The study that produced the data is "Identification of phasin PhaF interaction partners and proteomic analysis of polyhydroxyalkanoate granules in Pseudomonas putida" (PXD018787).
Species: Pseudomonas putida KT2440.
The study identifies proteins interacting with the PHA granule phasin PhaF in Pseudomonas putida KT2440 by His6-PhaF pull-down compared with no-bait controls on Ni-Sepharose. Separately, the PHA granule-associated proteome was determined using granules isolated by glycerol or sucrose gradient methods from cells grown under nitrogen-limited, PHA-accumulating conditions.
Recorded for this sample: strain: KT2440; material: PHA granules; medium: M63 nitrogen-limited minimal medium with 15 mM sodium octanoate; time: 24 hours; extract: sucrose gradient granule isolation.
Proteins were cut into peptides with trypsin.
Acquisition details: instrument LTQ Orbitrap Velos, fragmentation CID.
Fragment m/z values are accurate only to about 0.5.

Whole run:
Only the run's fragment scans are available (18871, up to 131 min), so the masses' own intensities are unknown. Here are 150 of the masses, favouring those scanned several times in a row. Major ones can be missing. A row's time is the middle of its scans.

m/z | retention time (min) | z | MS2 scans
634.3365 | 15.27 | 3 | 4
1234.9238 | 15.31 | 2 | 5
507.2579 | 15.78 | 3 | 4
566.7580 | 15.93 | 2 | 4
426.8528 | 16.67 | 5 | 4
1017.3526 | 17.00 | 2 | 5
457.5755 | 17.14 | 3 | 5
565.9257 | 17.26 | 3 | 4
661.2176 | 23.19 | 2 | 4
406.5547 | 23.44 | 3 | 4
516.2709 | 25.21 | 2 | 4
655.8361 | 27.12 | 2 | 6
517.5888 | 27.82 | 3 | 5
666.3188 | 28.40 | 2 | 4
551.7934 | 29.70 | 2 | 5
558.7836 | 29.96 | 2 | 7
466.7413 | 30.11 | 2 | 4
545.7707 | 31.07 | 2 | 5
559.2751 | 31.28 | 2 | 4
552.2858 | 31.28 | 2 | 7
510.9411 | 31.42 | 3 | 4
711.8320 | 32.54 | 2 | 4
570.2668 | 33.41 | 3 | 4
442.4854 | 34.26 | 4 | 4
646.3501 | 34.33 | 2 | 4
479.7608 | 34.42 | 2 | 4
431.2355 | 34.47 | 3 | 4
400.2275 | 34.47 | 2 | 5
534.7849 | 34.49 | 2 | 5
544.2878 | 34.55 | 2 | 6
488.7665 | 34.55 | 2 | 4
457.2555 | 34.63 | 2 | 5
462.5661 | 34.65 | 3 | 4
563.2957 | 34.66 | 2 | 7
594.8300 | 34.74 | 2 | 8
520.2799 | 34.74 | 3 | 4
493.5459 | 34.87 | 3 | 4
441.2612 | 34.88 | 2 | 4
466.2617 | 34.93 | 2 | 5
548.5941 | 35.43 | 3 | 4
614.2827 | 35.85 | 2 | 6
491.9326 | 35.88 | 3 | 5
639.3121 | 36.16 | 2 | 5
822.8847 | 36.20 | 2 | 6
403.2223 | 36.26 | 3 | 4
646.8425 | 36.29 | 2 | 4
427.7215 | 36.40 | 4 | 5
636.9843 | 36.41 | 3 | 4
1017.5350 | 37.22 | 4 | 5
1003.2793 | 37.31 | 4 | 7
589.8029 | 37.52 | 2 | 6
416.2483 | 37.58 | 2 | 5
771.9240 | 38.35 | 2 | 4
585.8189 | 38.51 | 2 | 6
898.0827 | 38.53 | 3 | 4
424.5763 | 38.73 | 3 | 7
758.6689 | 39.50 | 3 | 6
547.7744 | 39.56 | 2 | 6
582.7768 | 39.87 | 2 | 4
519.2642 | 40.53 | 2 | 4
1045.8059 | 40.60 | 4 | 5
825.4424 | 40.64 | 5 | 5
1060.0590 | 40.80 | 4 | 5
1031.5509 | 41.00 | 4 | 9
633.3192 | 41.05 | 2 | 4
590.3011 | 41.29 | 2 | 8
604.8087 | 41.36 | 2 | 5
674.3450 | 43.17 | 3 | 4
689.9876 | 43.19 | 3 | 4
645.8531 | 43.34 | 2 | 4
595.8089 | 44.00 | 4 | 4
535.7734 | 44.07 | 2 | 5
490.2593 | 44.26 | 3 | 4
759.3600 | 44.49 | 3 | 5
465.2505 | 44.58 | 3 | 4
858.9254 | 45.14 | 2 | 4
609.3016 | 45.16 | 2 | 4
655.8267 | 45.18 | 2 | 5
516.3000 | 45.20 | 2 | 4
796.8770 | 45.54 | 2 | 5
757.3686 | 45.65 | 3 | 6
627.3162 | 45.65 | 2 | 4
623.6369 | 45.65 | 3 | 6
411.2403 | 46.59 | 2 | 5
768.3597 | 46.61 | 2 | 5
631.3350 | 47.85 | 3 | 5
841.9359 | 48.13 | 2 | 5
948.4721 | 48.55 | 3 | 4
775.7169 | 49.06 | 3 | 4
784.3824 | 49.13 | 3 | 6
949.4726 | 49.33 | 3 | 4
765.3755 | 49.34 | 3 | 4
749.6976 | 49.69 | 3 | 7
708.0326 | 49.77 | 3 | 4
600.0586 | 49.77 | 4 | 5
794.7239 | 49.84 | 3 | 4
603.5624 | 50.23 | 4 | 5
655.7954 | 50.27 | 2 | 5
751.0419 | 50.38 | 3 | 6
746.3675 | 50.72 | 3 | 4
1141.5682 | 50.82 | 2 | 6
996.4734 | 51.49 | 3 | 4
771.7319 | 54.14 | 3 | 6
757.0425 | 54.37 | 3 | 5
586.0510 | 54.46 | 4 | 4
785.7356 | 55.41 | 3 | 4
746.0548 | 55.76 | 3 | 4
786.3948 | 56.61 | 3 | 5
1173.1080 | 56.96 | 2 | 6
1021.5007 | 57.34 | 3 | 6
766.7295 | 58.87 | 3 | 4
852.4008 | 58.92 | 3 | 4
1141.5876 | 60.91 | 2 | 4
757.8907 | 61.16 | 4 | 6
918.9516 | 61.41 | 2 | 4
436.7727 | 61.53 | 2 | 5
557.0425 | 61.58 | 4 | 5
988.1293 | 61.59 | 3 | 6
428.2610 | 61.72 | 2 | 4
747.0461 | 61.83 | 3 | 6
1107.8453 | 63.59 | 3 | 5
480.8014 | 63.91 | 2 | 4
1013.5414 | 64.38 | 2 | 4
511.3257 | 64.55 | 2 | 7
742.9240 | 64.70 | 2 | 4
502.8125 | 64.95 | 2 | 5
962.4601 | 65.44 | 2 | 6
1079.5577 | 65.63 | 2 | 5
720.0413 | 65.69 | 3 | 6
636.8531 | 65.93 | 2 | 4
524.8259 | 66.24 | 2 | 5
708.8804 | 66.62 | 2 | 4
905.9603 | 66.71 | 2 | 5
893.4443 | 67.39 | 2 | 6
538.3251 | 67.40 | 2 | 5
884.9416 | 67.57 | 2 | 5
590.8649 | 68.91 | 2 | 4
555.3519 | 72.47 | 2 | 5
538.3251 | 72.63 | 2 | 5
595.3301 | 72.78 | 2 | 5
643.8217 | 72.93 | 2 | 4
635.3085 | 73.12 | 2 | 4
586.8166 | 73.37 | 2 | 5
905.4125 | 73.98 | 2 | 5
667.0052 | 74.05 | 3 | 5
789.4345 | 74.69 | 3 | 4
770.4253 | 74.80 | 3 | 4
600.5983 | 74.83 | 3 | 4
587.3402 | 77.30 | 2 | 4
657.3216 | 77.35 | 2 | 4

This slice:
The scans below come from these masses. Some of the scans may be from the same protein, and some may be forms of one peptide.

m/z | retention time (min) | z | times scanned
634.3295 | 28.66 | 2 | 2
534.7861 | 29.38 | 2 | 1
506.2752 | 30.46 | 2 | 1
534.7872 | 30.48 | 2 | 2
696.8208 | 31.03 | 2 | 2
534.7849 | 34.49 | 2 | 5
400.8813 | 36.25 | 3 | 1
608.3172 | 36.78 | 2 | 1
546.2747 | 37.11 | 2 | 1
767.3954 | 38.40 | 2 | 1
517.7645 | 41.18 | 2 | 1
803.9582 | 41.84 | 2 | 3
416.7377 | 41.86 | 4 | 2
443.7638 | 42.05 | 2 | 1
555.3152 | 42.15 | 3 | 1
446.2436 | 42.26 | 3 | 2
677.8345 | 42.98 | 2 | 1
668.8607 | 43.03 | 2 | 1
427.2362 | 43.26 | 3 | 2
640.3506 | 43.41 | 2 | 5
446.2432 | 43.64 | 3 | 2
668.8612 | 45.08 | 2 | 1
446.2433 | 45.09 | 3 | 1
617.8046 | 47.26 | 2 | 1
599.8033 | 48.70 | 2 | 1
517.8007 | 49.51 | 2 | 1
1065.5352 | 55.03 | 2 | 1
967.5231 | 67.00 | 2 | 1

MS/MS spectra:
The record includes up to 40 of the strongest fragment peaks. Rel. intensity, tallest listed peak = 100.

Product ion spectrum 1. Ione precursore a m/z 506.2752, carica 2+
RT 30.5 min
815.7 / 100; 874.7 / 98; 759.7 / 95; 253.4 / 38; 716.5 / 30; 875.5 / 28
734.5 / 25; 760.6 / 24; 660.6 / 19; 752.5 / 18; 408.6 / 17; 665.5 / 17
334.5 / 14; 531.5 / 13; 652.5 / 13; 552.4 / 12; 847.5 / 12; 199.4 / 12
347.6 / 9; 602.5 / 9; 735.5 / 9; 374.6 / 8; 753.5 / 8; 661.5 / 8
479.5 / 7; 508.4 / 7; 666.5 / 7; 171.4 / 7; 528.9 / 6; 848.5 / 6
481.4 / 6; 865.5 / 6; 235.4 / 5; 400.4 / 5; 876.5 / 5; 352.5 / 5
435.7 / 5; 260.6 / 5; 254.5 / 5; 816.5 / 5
Hits:
- HDVEALSIK | 99%
Annotated peaks:
- 253.4: b2
- 352.5: b3
- 481.4: b4
- 531.5: y5
- 552.4: b5
- 660.6: y6
- 661.5: y6 13C
- 665.5: b6
- 666.5: b6 13C
- 734.5: b7-H2O
- 735.5: b7-H2O 13C
- 752.5: b7
- 753.5: b7 13C
- 759.7: y7
- 760.6: y7 13C
- 847.5: b8-H2O
- 848.5: b8-H2O 13C
- 865.5: b8
- 874.7: y8
- 875.5: y8 13C

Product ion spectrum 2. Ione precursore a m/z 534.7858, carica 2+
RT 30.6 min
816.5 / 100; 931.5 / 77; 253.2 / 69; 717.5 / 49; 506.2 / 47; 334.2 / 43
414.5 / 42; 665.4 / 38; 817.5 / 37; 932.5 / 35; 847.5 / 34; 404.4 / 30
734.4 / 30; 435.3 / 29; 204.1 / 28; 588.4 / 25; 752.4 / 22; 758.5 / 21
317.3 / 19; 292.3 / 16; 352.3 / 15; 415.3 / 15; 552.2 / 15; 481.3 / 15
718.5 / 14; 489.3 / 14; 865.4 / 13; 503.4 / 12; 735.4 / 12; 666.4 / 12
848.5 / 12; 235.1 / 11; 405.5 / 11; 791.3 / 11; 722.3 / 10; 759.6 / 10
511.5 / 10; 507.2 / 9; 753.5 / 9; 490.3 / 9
Hits: unknown

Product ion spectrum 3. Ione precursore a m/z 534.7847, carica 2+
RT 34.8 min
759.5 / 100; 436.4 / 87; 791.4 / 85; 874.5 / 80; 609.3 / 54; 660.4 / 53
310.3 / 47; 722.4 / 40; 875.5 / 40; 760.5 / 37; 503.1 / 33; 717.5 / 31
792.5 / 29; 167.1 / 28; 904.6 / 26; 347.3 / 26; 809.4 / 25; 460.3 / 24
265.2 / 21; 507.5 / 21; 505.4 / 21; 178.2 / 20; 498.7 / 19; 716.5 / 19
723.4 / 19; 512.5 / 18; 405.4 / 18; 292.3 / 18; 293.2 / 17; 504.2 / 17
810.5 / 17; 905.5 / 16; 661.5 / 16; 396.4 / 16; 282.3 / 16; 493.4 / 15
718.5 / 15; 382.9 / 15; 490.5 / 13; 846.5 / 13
Compared with scan 1, the neutral mass is about 57.02 Da heavier. The peaks in common include that scan's y6, y7 and y8. Moved by the same mass: that scan's b2 to 310.3, b5 to 609.3, b6 to 722.4, b7 to 809.4.
Hits:
- (cam)-HDVEALSIK | 70%
- H(cam)DVEALSIK | 20%
The fragments leave the site open.
Annotated peaks (best match):
- 167.1: a1
- 310.3: b2
- 347.3: y3
- 405.4: b7^2+
- 460.3: y4
- 609.3: b5
- 660.4: y6
- 661.5: y6 13C
- 722.4: b6
- 723.4: b6 13C
- 759.5: y7
- 760.5: y7 13C
- 791.4: b7-H2O
- 792.5: b7-H2O 13C
- 809.4: b7
- 810.5: b7 13C
- 874.5: y8
- 875.5: y8 13C
- 904.6: b8-H2O
- 905.5: b8-H2O 13C

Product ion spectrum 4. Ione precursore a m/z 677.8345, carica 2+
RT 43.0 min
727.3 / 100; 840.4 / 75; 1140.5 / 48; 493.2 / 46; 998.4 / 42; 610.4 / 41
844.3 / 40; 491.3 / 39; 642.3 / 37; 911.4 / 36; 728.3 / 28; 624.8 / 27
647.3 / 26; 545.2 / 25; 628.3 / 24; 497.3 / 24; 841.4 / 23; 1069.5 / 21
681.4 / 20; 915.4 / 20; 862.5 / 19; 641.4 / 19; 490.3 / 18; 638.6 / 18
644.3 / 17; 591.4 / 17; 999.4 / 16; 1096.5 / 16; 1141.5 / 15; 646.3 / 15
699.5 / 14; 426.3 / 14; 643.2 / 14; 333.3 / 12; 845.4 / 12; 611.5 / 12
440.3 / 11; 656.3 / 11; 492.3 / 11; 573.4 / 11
Hits:
- TLAASALAYC(cam)EGK | 99%
Annotated peaks:
- 333.3: y3
- 426.3: b5-H2O
- 493.2: y4
- 497.3: b6-H2O
- 610.4: b7-H2O
- 611.5: b7-H2O 13C
- 628.3: b7
- 656.3: y5
- 681.4: b8-H2O
- 699.5: b8
- 727.3: y6
- 728.3: y6 13C
- 840.4: y7
- 841.4: y7 13C
- 862.5: b9
- 911.4: y8
- 998.4: y9
- 999.4: y9 13C
- 1069.5: y10
- 1140.5: y11
- 1141.5: y11 13C

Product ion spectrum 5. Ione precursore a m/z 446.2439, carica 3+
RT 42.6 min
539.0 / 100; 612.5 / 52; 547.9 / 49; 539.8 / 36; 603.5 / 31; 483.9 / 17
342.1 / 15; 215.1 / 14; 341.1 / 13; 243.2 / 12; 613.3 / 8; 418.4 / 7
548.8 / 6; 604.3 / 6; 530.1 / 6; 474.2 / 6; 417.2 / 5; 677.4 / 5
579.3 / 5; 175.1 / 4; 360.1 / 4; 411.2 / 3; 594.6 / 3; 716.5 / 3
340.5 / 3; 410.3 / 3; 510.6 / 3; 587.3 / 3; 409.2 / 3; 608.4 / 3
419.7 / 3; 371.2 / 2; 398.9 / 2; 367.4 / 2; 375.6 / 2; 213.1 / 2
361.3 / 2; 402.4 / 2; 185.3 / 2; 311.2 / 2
Hits:
- LEQLHELLE(cam)R | 70%
Annotated peaks:
- 175.1: y1
- 215.1: a2
- 243.2: b2
- 311.2: b5^2+
- 371.2: b3
- 375.6: b6^2+
- 474.2: y3
- 483.9: y7^2+
- 539.0: y8-H2O^2+
- 547.9: y8^2+
- 587.3: y4
- 612.5: y9^2+
- 716.5: y5

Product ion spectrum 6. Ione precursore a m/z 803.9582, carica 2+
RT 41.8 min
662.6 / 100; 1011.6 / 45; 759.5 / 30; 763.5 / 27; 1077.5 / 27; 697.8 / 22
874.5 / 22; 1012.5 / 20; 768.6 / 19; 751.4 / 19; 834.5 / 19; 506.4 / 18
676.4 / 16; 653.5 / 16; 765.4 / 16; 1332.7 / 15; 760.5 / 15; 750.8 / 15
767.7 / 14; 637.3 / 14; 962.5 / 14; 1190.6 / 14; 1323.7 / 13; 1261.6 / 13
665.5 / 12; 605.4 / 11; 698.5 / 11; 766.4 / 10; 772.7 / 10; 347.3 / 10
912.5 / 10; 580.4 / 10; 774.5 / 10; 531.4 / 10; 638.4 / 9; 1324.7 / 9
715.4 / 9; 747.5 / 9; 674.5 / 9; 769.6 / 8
Relative to scan 1, the neutral mass is about 595.37 Da heavier. Shared peaks include that scan's y5, y7 and y8.
Hits:
- LGIPSKHDVEALSIK | 99%
Annotated peaks:
- 347.3: y3
- 506.4: y9^2+
- 531.4: y5
- 662.6: y12^2+
- 674.5: b13^2+
- 715.4: b7-H2O
- 747.5: y14^2+
- 759.5: y7
- 760.5: y7 13C
- 874.5: y8
- 1011.6: y9
- 1012.5: y9 13C
- 1323.7: y12
- 1324.7: y12 13C

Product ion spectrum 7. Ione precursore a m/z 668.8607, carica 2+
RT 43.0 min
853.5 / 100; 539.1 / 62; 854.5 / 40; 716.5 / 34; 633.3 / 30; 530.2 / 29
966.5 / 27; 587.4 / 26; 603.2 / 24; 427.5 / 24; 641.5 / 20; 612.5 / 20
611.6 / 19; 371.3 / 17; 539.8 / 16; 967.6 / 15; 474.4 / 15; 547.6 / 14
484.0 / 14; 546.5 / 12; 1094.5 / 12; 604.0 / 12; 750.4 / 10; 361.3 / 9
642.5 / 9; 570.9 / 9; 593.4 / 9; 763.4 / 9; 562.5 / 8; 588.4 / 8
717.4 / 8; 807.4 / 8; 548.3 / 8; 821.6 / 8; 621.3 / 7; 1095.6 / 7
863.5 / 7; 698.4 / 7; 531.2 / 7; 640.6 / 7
Hits:
- LEQLHELLE(cam)R | 70%
Annotated peaks:
- 361.3: y2
- 371.3: b3
- 427.5: y6^2+
- 474.4: y3
- 484.0: y7^2+
- 539.1: y8-H2O^2+
- 587.4: y4
- 588.4: y4 13C
- 612.5: y9^2+
- 621.3: b5
- 698.4: y5-H2O
- 716.5: y5
- 717.4: y5 13C
- 750.4: b6
- 853.5: y6
- 854.5: y6 13C
- 863.5: b7
- 966.5: y7
- 967.6: y7 13C
- 1094.5: y8
- 1095.6: y8 13C

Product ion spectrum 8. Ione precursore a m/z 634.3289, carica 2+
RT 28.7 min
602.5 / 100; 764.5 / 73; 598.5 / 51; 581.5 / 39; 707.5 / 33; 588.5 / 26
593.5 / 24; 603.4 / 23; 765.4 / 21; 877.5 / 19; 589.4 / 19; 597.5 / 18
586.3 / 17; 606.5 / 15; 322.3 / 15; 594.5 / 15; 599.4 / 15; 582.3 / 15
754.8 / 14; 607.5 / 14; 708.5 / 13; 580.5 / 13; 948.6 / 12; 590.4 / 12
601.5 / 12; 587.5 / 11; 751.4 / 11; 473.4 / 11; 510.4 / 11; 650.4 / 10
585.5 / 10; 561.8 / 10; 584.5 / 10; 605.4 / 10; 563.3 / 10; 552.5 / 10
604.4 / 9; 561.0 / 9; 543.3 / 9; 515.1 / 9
Hits:
- M(ox)TAALGPHGLQR | 99%
Annotated peaks:
- 473.4: y4
- 510.4: y10^2+
- 543.3: b6-H2O
- 707.5: y6
- 708.5: y6 13C
- 764.5: y7
- 765.4: y7 13C
- 877.5: y8
- 948.6: y9

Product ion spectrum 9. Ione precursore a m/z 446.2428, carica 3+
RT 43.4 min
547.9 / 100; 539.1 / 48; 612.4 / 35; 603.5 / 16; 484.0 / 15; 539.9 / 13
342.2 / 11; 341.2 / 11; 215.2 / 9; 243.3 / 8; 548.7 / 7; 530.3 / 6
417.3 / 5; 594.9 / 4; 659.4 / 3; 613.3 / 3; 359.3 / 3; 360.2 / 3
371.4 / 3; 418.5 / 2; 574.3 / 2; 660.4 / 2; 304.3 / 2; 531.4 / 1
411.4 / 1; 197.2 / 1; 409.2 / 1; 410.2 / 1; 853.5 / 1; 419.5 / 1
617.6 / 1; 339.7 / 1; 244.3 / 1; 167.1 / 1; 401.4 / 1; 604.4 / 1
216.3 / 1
Hits:
- LEQLH(cam)ELLER | 70%
Annotated peaks:
- 215.2: a2
- 243.3: b2
- 371.4: b3
- 417.3: y3
- 484.0: y7^2+
- 530.3: y4
- 531.4: y4 13C
- 539.1: y8-H2O^2+
- 547.9: y8^2+
- 603.5: y9-H2O^2+
- 612.4: y9^2+
- 659.4: y5

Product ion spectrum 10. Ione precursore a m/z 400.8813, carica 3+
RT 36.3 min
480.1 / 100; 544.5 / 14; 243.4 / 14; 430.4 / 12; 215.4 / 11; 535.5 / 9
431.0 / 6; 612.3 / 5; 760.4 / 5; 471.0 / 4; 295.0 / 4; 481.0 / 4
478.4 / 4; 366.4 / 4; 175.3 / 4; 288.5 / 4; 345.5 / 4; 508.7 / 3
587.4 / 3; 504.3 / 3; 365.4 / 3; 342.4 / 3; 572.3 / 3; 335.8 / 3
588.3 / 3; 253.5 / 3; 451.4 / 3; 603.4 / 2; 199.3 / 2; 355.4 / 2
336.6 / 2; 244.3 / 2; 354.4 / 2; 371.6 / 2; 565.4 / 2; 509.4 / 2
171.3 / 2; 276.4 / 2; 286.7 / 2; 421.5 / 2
Hits:
- LEVVATHFER | 99%
Annotated peaks:
- 175.3: y1
- 215.4: a2
- 243.4: b2
- 342.4: b3
- 345.5: y5^2+
- 430.4: y7^2+
- 451.4: y3
- 480.1: y8^2+
- 535.5: y9-H2O^2+
- 544.5: y9^2+
- 760.4: y6

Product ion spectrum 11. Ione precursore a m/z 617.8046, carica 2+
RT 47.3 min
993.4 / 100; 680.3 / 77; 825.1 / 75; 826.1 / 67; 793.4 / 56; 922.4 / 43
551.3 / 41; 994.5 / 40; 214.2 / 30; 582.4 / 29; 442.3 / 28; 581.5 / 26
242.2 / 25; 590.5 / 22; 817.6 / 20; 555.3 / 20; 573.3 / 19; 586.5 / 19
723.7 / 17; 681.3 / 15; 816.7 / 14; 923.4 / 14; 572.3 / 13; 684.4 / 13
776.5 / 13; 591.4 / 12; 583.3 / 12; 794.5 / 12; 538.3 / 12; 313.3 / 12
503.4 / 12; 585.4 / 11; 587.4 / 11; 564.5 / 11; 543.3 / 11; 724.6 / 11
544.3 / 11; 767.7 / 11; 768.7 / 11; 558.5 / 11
Hits:
- (cam)-ALAELEDNFR | 45%
Annotated peaks:
- 214.2: a2
- 242.2: b2
- 313.3: b3
- 442.3: b4
- 551.3: y4
- 555.3: b5
- 680.3: y5
- 681.3: y5 13C
- 684.4: b6
- 793.4: y6
- 794.5: y6 13C
- 922.4: y7
- 923.4: y7 13C
- 993.4: y8
- 994.5: y8 13C

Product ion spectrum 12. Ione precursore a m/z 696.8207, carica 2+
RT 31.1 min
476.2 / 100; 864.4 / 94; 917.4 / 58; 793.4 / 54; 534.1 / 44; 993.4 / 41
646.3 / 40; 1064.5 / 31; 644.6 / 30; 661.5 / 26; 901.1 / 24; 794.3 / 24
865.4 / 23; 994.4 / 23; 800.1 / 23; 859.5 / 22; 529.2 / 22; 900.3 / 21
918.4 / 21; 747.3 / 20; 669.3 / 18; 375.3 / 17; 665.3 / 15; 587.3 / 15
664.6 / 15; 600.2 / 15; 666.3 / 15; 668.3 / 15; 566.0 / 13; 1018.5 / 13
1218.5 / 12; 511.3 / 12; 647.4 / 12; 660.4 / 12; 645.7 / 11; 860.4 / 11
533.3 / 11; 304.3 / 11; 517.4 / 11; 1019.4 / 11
Hits:
- AADAAEAM(ox)GITAER | 99%
Annotated peaks:
- 304.3: y2
- 375.3: y3
- 476.2: y4
- 511.3: b6-H2O
- 529.2: b6
- 600.2: b7
- 646.3: y6
- 647.4: y6 13C
- 661.5: y13^2+
- 747.3: b8
- 793.4: y7
- 794.3: y7 13C
- 864.4: y8
- 865.4: y8 13C
- 917.4: b10
- 918.4: b10 13C
- 993.4: y9
- 994.4: y9 13C
- 1018.5: b11
- 1019.4: b11 13C
- 1064.5: y10
- 1218.5: b13

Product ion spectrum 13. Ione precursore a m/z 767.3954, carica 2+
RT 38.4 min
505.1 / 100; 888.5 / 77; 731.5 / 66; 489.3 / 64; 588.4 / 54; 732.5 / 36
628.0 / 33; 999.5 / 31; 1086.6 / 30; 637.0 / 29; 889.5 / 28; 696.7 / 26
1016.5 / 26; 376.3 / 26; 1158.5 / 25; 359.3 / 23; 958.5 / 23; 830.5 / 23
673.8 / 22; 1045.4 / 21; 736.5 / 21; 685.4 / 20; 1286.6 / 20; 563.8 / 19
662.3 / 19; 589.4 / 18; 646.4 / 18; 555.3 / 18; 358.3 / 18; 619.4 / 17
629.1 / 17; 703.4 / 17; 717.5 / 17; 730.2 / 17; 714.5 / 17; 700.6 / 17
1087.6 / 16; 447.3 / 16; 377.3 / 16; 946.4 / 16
Hits:
- (cam)-FLEQQNQVLETK | 30%
- FLE(cam)QQNQVLETK | 10%
The fragments leave the site open.
Annotated peaks (best match):
- 359.3: y6^2+ or y3-H2O
- 447.3: b3
- 685.4: b5-H2O
- 703.4: b5
- 717.5: y6
- 1016.5: a8
- 1286.6: b10

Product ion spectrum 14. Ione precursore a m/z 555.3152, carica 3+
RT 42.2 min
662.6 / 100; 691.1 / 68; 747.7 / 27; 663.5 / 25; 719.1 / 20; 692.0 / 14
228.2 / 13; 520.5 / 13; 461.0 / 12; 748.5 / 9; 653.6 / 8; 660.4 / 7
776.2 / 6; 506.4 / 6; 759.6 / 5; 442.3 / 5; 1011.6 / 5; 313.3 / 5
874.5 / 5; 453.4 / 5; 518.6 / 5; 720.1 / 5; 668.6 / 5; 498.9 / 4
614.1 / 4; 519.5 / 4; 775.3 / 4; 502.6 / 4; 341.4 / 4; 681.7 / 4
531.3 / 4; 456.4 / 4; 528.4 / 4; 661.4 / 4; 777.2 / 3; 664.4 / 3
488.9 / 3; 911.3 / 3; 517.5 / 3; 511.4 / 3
Relative to scan 6, this peptide measures about 57.02 Da heavier. The peaks in common include that scan's y5, y8, y9, y9^2+, y12^2+ and y14^2+.
Hits:
- (cam)-LGIPSKHDVEALSIK | 70%
Annotated peaks:
- 228.2: b2
- 313.3: a3
- 341.4: b3
- 442.3: y4-H2O
- 453.4: b8^2+
- 506.4: y9^2+
- 531.3: y5
- 614.1: y11^2+
- 653.6: y12-H2O^2+ or b6
- 660.4: y6
- 661.4: y6 13C
- 662.6: y12^2+
- 719.1: y13^2+
- 747.7: y14^2+
- 874.5: y8
- 1011.6: y9

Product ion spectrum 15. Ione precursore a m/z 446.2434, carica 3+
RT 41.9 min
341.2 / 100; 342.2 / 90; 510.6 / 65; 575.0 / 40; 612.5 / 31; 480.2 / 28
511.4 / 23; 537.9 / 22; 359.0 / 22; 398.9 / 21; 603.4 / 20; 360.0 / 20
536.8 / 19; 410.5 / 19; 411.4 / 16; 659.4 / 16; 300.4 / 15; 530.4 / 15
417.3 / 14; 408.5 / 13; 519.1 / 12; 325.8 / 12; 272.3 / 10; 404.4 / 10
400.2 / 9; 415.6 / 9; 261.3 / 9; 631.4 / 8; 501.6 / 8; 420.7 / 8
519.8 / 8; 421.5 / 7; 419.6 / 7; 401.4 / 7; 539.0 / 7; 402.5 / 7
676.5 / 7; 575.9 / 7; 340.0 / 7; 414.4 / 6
Hits:
- LE(cam)QLHELLER | 85%
Annotated peaks:
- 272.3: a2
- 300.4: b2
- 340.0: b5^2+
- 398.9: y6^2+
- 400.2: a3 or y3-NH3
- 404.4: b6^2+
- 417.3: y3
- 510.6: y8-H2O^2+
- 530.4: y4
- 612.5: y9^2+
- 659.4: y5

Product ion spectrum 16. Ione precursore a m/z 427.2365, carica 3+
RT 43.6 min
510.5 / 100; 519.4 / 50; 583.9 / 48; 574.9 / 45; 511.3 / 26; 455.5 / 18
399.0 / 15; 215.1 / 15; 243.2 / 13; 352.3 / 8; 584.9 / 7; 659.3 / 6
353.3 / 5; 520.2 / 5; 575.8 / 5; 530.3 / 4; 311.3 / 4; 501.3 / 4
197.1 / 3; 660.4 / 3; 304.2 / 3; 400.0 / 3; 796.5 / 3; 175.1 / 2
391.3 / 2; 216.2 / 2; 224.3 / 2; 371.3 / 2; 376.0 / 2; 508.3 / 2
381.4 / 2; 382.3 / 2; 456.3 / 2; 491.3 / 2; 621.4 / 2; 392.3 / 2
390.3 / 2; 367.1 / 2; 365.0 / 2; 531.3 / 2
Compared with scan 15, this peptide measures about 57.02 Da lighter. Recurring here: scan 15's y4, y5 and y6^2+. Shifted by that mass, divided by the ion's charge: scan 15's b2 to 243.2, b5^2+ to 311.3, y9^2+ to 583.9.
Hits:
- LEQLHELLER | 99%
Annotated peaks:
- 175.1: y1
- 215.1: a2
- 243.2: b2
- 304.2: y2
- 311.3: b5^2+
- 371.3: b3
- 399.0: y6^2+
- 455.5: y7^2+
- 510.5: y8-H2O^2+
- 519.4: y8^2+
- 530.3: y4
- 531.3: y4 13C
- 574.9: y9-H2O^2+
- 583.9: y9^2+
- 621.4: b5
- 659.3: y5
- 660.4: y5 13C
- 796.5: y6

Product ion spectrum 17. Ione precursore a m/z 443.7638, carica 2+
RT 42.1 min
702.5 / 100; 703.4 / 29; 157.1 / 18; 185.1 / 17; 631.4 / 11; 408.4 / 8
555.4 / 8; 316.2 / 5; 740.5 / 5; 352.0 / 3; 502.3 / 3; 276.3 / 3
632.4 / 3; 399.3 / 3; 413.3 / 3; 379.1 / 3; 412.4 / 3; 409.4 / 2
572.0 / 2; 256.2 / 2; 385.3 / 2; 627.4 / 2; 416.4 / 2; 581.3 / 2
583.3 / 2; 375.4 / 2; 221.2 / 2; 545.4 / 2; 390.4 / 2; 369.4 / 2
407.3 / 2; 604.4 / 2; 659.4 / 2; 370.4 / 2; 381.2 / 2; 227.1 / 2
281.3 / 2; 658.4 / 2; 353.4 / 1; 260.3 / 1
Hits:
- ALAEEILK | 95%
Annotated peaks:
- 157.1: a2
- 185.1: b2
- 256.2: b3
- 260.3: y2
- 316.2: y5^2+
- 385.3: b4
- 408.4: y7^2+
- 502.3: y4
- 627.4: b6
- 631.4: y5
- 632.4: y5 13C
- 702.5: y6
- 703.4: y6 13C
- 740.5: b7

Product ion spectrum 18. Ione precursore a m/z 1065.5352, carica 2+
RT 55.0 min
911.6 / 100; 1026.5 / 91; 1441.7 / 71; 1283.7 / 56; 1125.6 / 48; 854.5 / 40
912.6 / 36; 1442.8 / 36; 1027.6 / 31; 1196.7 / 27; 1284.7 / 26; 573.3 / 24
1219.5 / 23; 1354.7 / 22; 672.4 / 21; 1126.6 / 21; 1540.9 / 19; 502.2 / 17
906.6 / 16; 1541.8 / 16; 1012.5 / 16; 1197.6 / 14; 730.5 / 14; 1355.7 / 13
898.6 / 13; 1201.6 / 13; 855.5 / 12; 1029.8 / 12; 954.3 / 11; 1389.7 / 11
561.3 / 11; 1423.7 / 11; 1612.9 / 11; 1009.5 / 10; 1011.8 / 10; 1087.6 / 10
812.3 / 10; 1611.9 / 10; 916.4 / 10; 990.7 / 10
Hits:
- QGDAFAVSASAVDGPPVVDSLK | 99%
Annotated peaks:
- 502.2: b5-NH3
- 561.3: y5
- 573.3: b6-NH3
- 672.4: b7-NH3
- 854.5: y8
- 855.5: y8 13C
- 906.6: y19-H2O^2+ or a10
- 911.6: y9
- 912.6: y9 13C
- 916.4: b10-H2O
- 1009.5: y10-NH3
- 1026.5: y10
- 1027.6: y10 13C
- 1087.6: b12-NH3
- 1125.6: y11
- 1126.6: y11 13C
- 1196.7: y12
- 1197.6: y12 13C
- 1201.6: b13-H2O
- 1219.5: b13
- 1283.7: y13
- 1284.7: y13 13C
- 1354.7: y14
- 1355.7: y14 13C
- 1423.7: y15-H2O
- 1441.7: y15
- 1442.8: y15 13C
- 1540.9: y16
- 1541.8: y16 13C
- 1611.9: y17
- 1612.9: y17 13C

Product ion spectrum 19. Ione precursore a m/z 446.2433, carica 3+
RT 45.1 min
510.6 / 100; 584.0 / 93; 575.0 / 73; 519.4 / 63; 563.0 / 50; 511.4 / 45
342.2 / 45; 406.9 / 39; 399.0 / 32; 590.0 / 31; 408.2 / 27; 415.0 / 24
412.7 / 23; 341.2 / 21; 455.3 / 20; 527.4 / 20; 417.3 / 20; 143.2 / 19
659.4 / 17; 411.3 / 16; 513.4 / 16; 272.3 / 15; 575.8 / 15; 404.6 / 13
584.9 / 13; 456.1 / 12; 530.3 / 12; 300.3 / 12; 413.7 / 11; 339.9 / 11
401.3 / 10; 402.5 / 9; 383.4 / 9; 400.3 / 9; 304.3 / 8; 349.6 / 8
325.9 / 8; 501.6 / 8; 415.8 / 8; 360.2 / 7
Hits:
- (cam)-LEQLHELLER | 45%
- LE(cam)QLHELLER | 25%
The fragments leave the site open.
Annotated peaks (best match):
- 143.2: a1
- 300.3: b2
- 304.3: y2
- 339.9: b5^2+
- 399.0: y6^2+
- 400.3: a3 or y3-NH3
- 404.6: b6^2+
- 417.3: y3
- 455.3: y7^2+
- 513.4: y4-NH3 or a4
- 519.4: y8^2+
- 530.3: y4
- 584.0: y9^2+
- 659.4: y5

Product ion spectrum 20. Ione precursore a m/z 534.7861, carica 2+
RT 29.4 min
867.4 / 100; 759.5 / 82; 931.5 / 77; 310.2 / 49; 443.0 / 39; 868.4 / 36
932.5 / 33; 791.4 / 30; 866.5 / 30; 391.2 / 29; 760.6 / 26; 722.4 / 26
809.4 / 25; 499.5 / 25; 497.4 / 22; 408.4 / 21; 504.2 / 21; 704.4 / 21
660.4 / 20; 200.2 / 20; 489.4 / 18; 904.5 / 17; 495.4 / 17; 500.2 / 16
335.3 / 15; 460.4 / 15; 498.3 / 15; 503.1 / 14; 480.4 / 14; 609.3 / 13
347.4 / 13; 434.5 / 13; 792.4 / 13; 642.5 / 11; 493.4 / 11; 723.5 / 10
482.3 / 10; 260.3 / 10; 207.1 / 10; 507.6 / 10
Against scan 1, this peptide measures about 57.02 Da heavier. Recurring here: that scan's y6 and y7. Moved by the same mass: that scan's b2 to 310.2, b5 to 609.3, b6 to 722.4, b7 to 809.4, y8 to 931.5.
Hits:
- HD(cam)VEALSIK | 70%
Annotated peaks:
- 260.3: y2
- 310.2: b2
- 347.4: y3
- 391.2: b3-H2O
- 460.4: y4
- 609.3: b5
- 642.5: y6-H2O
- 660.4: y6
- 704.4: b6-H2O
- 722.4: b6
- 723.5: b6 13C
- 759.5: y7
- 760.6: y7 13C
- 791.4: b7-H2O
- 792.4: b7-H2O 13C
- 809.4: b7
- 904.5: b8-H2O
- 931.5: y8
- 932.5: y8 13C

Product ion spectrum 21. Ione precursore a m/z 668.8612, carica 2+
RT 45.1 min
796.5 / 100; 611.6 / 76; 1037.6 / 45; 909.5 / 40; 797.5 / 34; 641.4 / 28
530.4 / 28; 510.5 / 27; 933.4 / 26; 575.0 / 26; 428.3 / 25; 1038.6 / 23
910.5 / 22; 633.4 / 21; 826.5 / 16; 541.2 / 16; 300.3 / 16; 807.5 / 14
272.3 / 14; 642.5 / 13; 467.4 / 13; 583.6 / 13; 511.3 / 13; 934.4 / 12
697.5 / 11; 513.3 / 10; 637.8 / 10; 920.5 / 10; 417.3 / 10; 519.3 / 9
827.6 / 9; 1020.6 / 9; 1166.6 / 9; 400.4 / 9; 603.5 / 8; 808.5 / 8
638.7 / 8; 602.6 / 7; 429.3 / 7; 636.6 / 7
Same neutral mass as scan 15, at another charge, but 3 min later. A modification may sit on another residue here, which would move the fragments between the two sites. Recurring here: that scan's b2, y3 and y4.
Hits:
- (cam)-LEQLHELLER | 85%
Annotated peaks:
- 272.3: a2
- 300.3: b2
- 400.4: a3 or y3-NH3
- 417.3: y3
- 428.3: b3
- 429.3: b3 13C
- 513.3: a4 or y4-NH3
- 519.3: y8^2+
- 530.4: y4
- 541.2: b4
- 575.0: y9-H2O^2+
- 796.5: y6
- 797.5: y6 13C
- 807.5: b6
- 808.5: b6 13C
- 909.5: y7
- 910.5: y7 13C
- 920.5: b7
- 1020.6: y8-NH3
- 1037.6: y8
- 1038.6: y8 13C
- 1166.6: y9

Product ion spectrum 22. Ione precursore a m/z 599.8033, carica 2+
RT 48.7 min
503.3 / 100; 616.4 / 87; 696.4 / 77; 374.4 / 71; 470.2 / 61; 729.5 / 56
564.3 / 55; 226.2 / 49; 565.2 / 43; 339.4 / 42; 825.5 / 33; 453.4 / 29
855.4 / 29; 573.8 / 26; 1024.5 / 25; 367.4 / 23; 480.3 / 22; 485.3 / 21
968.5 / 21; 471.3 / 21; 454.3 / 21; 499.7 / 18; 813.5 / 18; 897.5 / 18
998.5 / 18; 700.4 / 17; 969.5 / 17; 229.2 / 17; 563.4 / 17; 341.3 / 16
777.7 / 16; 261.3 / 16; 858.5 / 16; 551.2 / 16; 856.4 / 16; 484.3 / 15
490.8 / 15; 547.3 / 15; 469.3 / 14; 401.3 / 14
Hits:
- (pyro)-QASAELLEQAR | 99%
Annotated peaks:
- 229.2: y2-NH3
- 341.3: b4
- 374.4: y3
- 470.2: b5
- 471.3: b5 13C
- 485.3: y4-H2O
- 503.3: y4
- 616.4: y5
- 696.4: b7
- 729.5: y6
- 825.5: b8
- 858.5: y7
- 1024.5: b10

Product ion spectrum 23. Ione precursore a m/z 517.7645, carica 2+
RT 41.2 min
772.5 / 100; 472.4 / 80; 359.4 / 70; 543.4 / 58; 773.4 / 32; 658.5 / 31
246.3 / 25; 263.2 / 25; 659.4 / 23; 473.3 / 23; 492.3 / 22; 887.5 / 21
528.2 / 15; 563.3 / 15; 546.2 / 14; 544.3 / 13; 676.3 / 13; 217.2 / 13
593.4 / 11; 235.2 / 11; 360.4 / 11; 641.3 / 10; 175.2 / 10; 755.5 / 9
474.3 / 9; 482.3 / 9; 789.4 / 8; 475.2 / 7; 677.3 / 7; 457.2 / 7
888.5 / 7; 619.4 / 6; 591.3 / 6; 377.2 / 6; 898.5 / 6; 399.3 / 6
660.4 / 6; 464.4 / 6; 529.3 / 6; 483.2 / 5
Hits:
- FDNDALLAR | 99%
Annotated peaks:
- 175.2: y1
- 235.2: a2
- 246.3: y2
- 263.2: b2
- 359.4: y3
- 360.4: y3 13C
- 377.2: b3
- 472.4: y4
- 473.3: y4 13C
- 492.3: b4
- 543.4: y5
- 544.3: y5 13C
- 546.2: b5-NH3
- 563.3: b5
- 641.3: y6-NH3
- 658.5: y6
- 676.3: b6
- 677.3: b6 13C
- 755.5: y7-NH3
- 772.5: y7
- 773.4: y7 13C
- 789.4: b7
- 887.5: y8
- 888.5: y8 13C

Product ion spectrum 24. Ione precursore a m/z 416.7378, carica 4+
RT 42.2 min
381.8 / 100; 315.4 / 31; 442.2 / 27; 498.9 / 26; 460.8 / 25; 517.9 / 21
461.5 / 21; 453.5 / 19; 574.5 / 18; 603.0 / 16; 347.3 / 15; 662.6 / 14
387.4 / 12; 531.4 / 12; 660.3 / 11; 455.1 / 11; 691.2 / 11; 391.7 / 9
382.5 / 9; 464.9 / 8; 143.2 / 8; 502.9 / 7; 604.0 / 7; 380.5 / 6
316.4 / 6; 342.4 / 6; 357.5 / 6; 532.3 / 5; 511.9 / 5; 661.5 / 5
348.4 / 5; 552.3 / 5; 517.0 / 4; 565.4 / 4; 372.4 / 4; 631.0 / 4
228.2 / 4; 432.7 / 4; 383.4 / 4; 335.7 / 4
Relative to scan 6, the neutral mass is about 57.02 Da heavier. Shared peaks include scan 6's y3, y5 and y12^2+.
Hits:
- (cam)-LGIPSKHDVEALSIK | 60%
- LGIPSKH(cam)DVEALSIK | 5%
The fragments leave the site open.
Annotated peaks (best match):
- 143.2: a1
- 228.2: b2
- 347.3: y3
- 380.5: y7^2+
- 442.2: y12^3+ or y4-H2O
- 453.5: b8^2+
- 498.9: y14^3+
- 502.9: b9^2+
- 531.4: y5
- 532.3: y5 13C
- 603.0: b11^2+
- 660.3: y6
- 661.5: y6 13C
- 662.6: y12^2+

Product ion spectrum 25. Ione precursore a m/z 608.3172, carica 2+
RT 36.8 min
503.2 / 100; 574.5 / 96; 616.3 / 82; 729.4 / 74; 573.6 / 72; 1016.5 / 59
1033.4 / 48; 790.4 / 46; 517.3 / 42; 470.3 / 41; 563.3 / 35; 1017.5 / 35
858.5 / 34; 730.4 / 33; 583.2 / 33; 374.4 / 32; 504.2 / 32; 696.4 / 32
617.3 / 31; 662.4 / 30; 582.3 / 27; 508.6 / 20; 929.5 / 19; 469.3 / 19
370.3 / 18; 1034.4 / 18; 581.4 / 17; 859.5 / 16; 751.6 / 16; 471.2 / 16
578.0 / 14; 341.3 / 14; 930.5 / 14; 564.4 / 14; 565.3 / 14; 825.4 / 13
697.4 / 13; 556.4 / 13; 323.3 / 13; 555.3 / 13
Relative to scan 22, this peptide measures about 17.03 Da heavier. The peaks in common include that scan's y3, y4, y5, y6 and y7.
Hits:
- QASAELLEQAR | 99%
Annotated peaks:
- 341.3: b4-NH3
- 374.4: y3
- 503.2: y4
- 504.2: y4 13C
- 582.3: b6-H2O
- 616.3: y5
- 617.3: y5 13C
- 696.4: b7-NH3
- 697.4: b7-NH3 13C
- 729.4: y6
- 730.4: y6 13C
- 825.4: b8-NH3
- 858.5: y7
- 859.5: y7 13C
- 929.5: y8
- 930.5: y8 13C
- 1016.5: y9
- 1017.5: y9 13C

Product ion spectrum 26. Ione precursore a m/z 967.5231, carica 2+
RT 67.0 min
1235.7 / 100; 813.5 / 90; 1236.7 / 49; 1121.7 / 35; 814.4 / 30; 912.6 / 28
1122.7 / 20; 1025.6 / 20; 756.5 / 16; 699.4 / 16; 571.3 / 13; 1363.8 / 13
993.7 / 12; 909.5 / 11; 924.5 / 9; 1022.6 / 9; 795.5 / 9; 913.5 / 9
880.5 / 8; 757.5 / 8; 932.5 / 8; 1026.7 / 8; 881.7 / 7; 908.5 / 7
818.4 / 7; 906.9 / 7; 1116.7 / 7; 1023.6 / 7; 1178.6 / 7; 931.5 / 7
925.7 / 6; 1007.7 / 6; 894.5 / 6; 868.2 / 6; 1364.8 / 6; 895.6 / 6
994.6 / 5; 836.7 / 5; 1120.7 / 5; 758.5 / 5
Hits:
- AWAELQPLLVGPLAEGNR | 90%
Annotated peaks:
- 571.3: b5
- 699.4: b6
- 756.5: y7
- 757.5: y7 13C
- 795.5: y8-H2O
- 813.5: y8
- 814.4: y8 13C
- 894.5: y9-H2O
- 909.5: b8
- 912.6: y9
- 913.5: y9 13C
- 1007.7: y10-H2O
- 1022.6: b9
- 1023.6: b9 13C
- 1025.6: y10
- 1026.7: y10 13C
- 1120.7: y11-H2O
- 1121.7: b10
- 1122.7: b10 13C
- 1178.6: b11
- 1235.7: y12
- 1236.7: y12 13C
- 1363.8: y13
- 1364.8: y13 13C

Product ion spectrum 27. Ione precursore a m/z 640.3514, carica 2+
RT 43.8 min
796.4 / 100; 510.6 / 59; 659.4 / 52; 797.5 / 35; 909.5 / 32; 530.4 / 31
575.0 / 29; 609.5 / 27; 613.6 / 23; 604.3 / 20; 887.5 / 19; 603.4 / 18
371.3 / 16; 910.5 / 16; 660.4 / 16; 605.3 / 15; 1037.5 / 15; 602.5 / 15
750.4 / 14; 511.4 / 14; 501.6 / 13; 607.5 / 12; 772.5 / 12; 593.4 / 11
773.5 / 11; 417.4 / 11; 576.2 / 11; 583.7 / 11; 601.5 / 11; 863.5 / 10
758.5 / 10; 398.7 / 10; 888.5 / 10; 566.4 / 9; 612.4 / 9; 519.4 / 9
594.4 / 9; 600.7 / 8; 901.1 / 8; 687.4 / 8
Same neutral mass as scan 16, at another charge and at about the same time. Recurring here: that scan's b3, y4, y5, y6, y6^2+ and y8^2+.
Hits:
- LEQLHELLER | 99%
Annotated peaks:
- 371.3: b3
- 398.7: y6^2+
- 417.4: y3
- 519.4: y8^2+
- 530.4: y4
- 593.4: a5
- 603.4: b5-H2O
- 604.3: b5-NH3
- 659.4: y5
- 660.4: y5 13C
- 750.4: b6
- 796.4: y6
- 797.5: y6 13C
- 863.5: b7
- 909.5: y7
- 910.5: y7 13C
- 1037.5: y8

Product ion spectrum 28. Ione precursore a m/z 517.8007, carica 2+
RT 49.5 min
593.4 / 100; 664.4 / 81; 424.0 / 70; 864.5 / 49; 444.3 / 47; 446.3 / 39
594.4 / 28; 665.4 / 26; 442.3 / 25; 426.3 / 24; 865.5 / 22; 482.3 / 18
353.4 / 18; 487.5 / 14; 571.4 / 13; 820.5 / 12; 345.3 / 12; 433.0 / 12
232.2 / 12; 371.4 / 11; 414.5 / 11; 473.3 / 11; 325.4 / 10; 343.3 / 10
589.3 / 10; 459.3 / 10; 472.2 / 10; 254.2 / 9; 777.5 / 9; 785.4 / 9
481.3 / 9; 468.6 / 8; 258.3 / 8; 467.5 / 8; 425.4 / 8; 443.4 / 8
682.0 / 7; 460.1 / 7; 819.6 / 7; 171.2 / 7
Hits:
- VASLAFTLGR | 99%
Annotated peaks:
- 171.2: b2
- 232.2: y2
- 258.3: b3
- 343.3: a4
- 345.3: y3
- 371.4: b4
- 424.0: y8-H2O^2+
- 433.0: y8^2+
- 442.3: b5
- 443.4: b5 13C
- 446.3: y4
- 468.6: y9^2+
- 571.4: b6-H2O
- 589.3: b6
- 593.4: y5
- 594.4: y5 13C
- 664.4: y6
- 665.4: y6 13C
- 777.5: y7
- 785.4: b8-H2O
- 864.5: y8
- 865.5: y8 13C

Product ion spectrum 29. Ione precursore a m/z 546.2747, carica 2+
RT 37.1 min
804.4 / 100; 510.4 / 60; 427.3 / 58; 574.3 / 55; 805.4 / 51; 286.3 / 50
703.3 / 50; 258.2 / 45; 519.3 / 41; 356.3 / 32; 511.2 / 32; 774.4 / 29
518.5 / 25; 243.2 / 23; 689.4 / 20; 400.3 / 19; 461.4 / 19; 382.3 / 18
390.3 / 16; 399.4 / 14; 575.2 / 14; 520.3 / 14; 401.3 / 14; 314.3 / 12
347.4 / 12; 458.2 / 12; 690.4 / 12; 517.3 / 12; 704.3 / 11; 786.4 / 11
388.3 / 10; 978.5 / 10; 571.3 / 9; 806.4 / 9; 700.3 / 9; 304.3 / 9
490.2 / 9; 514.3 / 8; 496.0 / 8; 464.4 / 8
Hits:
- IGFAEGEVNR | 99%
Annotated peaks:
- 388.3: y3
- 461.4: y8^2+
- 517.3: y4
- 574.3: y5
- 703.3: y6
- 774.4: y7
- 978.5: y9

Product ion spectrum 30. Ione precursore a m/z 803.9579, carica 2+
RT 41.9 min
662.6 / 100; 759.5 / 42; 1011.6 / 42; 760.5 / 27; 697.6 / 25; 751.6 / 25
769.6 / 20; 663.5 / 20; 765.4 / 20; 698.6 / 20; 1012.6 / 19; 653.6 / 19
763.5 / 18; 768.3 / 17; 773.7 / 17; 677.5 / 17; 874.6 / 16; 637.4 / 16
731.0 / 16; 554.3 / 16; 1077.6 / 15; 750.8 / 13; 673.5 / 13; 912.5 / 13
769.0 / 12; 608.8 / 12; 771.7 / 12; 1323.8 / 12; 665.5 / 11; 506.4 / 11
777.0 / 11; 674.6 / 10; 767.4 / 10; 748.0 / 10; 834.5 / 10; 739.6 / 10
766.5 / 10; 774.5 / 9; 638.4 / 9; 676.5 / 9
The same precursor as scan 6 and at about the same time. Shared peaks include that scan's y7, y8, y9, y9^2+, y12 and y12^2+.
Hits:
- LGIPSKHDVEALSIK | 90%
Annotated peaks:
- 506.4: y9^2+
- 662.6: y12^2+
- 759.5: y7
- 874.6: y8
- 1011.6: y9
- 1012.6: y9 13C
- 1323.8: y12

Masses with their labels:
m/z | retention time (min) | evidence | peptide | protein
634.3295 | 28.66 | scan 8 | M(ox)TAALGPHGLQR | VirK domain protein (Q88I63)
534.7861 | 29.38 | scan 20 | HD(cam)VEALSIK (uncertain) | Poly granule-associated protein (Q88D20), if the peptide is right
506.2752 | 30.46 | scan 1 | HDVEALSIK | Poly granule-associated protein (Q88D20)
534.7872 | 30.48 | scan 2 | unlabelled | -
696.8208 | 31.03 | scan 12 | AADAAEAM(ox)GITAER | accA
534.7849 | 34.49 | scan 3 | (cam)-HDVEALSIK (site uncertain) | Poly granule-associated protein (Q88D20)
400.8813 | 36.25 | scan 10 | LEVVATHFER | VirK domain protein (Q88I63)
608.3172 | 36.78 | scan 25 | QASAELLEQAR | Lipoprotein (Q88K30)
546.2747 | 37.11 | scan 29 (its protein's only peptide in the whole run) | IGFAEGEVNR | ypfJ (rests on one peptide)
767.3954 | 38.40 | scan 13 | (cam)-FLEQQNQVLETK (only a guess) | -
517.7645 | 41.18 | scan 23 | FDNDALLAR | accA
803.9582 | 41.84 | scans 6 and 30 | LGIPSKHDVEALSIK | Poly granule-associated protein (Q88D20)
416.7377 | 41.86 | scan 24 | (cam)-LGIPSKHDVEALSIK (uncertain) | Poly granule-associated protein (Q88D20), if the peptide is right
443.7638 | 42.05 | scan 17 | ALAEEILK | Imelysin-like domain-containing protein (Q88PE1)
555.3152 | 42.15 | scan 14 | (cam)-LGIPSKHDVEALSIK (uncertain) | Poly granule-associated protein (Q88D20), if the peptide is right
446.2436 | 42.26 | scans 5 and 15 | LE(cam)QLHELLER | Poly granule-associated protein (Q88D20)
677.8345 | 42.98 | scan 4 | TLAASALAYC(cam)EGK | Imelysin-like domain-containing protein (Q88PE1)
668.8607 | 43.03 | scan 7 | LEQLHELLE(cam)R (uncertain) | Poly granule-associated protein (Q88D20), if the peptide is right
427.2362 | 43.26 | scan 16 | LEQLHELLER | Poly granule-associated protein (Q88D20)
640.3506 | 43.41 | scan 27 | LEQLHELLER | Poly granule-associated protein (Q88D20)
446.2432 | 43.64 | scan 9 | LEQLH(cam)ELLER (uncertain) | Poly granule-associated protein (Q88D20), if the peptide is right
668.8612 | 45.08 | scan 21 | (cam)-LEQLHELLER | Poly granule-associated protein (Q88D20)
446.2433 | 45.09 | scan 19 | (cam)-LEQLHELLER (only a guess) | Poly granule-associated protein (Q88D20), if the peptide is right
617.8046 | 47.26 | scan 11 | (cam)-ALAELEDNFR (only a guess) | rpsF, if the peptide is right
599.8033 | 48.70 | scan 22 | (pyro)-QASAELLEQAR | Lipoprotein (Q88K30)
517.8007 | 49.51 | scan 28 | VASLAFTLGR | VirK domain protein (Q88I63)
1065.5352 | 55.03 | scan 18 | QGDAFAVSASAVDGPPVVDSLK | VirK domain protein (Q88I63)
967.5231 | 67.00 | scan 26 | AWAELQPLLVGPLAEGNR | Imelysin-like domain-containing protein (Q88PE1)

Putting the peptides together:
- Scans 1, 3, 6, 15, 16, 21, 27 and 30: 3 peptides of Poly granule-associated protein (PP_5008, Q88D20). These scans cover residues 110-134 of its 139 residues. Scans 5, 7, 9, 14, 19, 20 and 24 may belong here too.
- Scans 4, 17 and 26: 3 peptides of Imelysin-like domain-containing protein (PP_0909, Q88PE1). These scans cover residues 50-62, 78-95 and 174-181 of its 354 residues.
- Scans 8, 10, 18 and 28: 4 peptides of VirK domain protein (PP_3138, Q88I63). These scans cover residues 45-56, 80-89, 145-154 and 312-333 of its 333 residues.
- Scans 12 and 23: 2 peptides of Acetyl-coenzyme A carboxylase carboxyl transferase subunit alpha (accA, Q88MG4). These scans cover residues 241-254 and 297-305 of its 315 residues.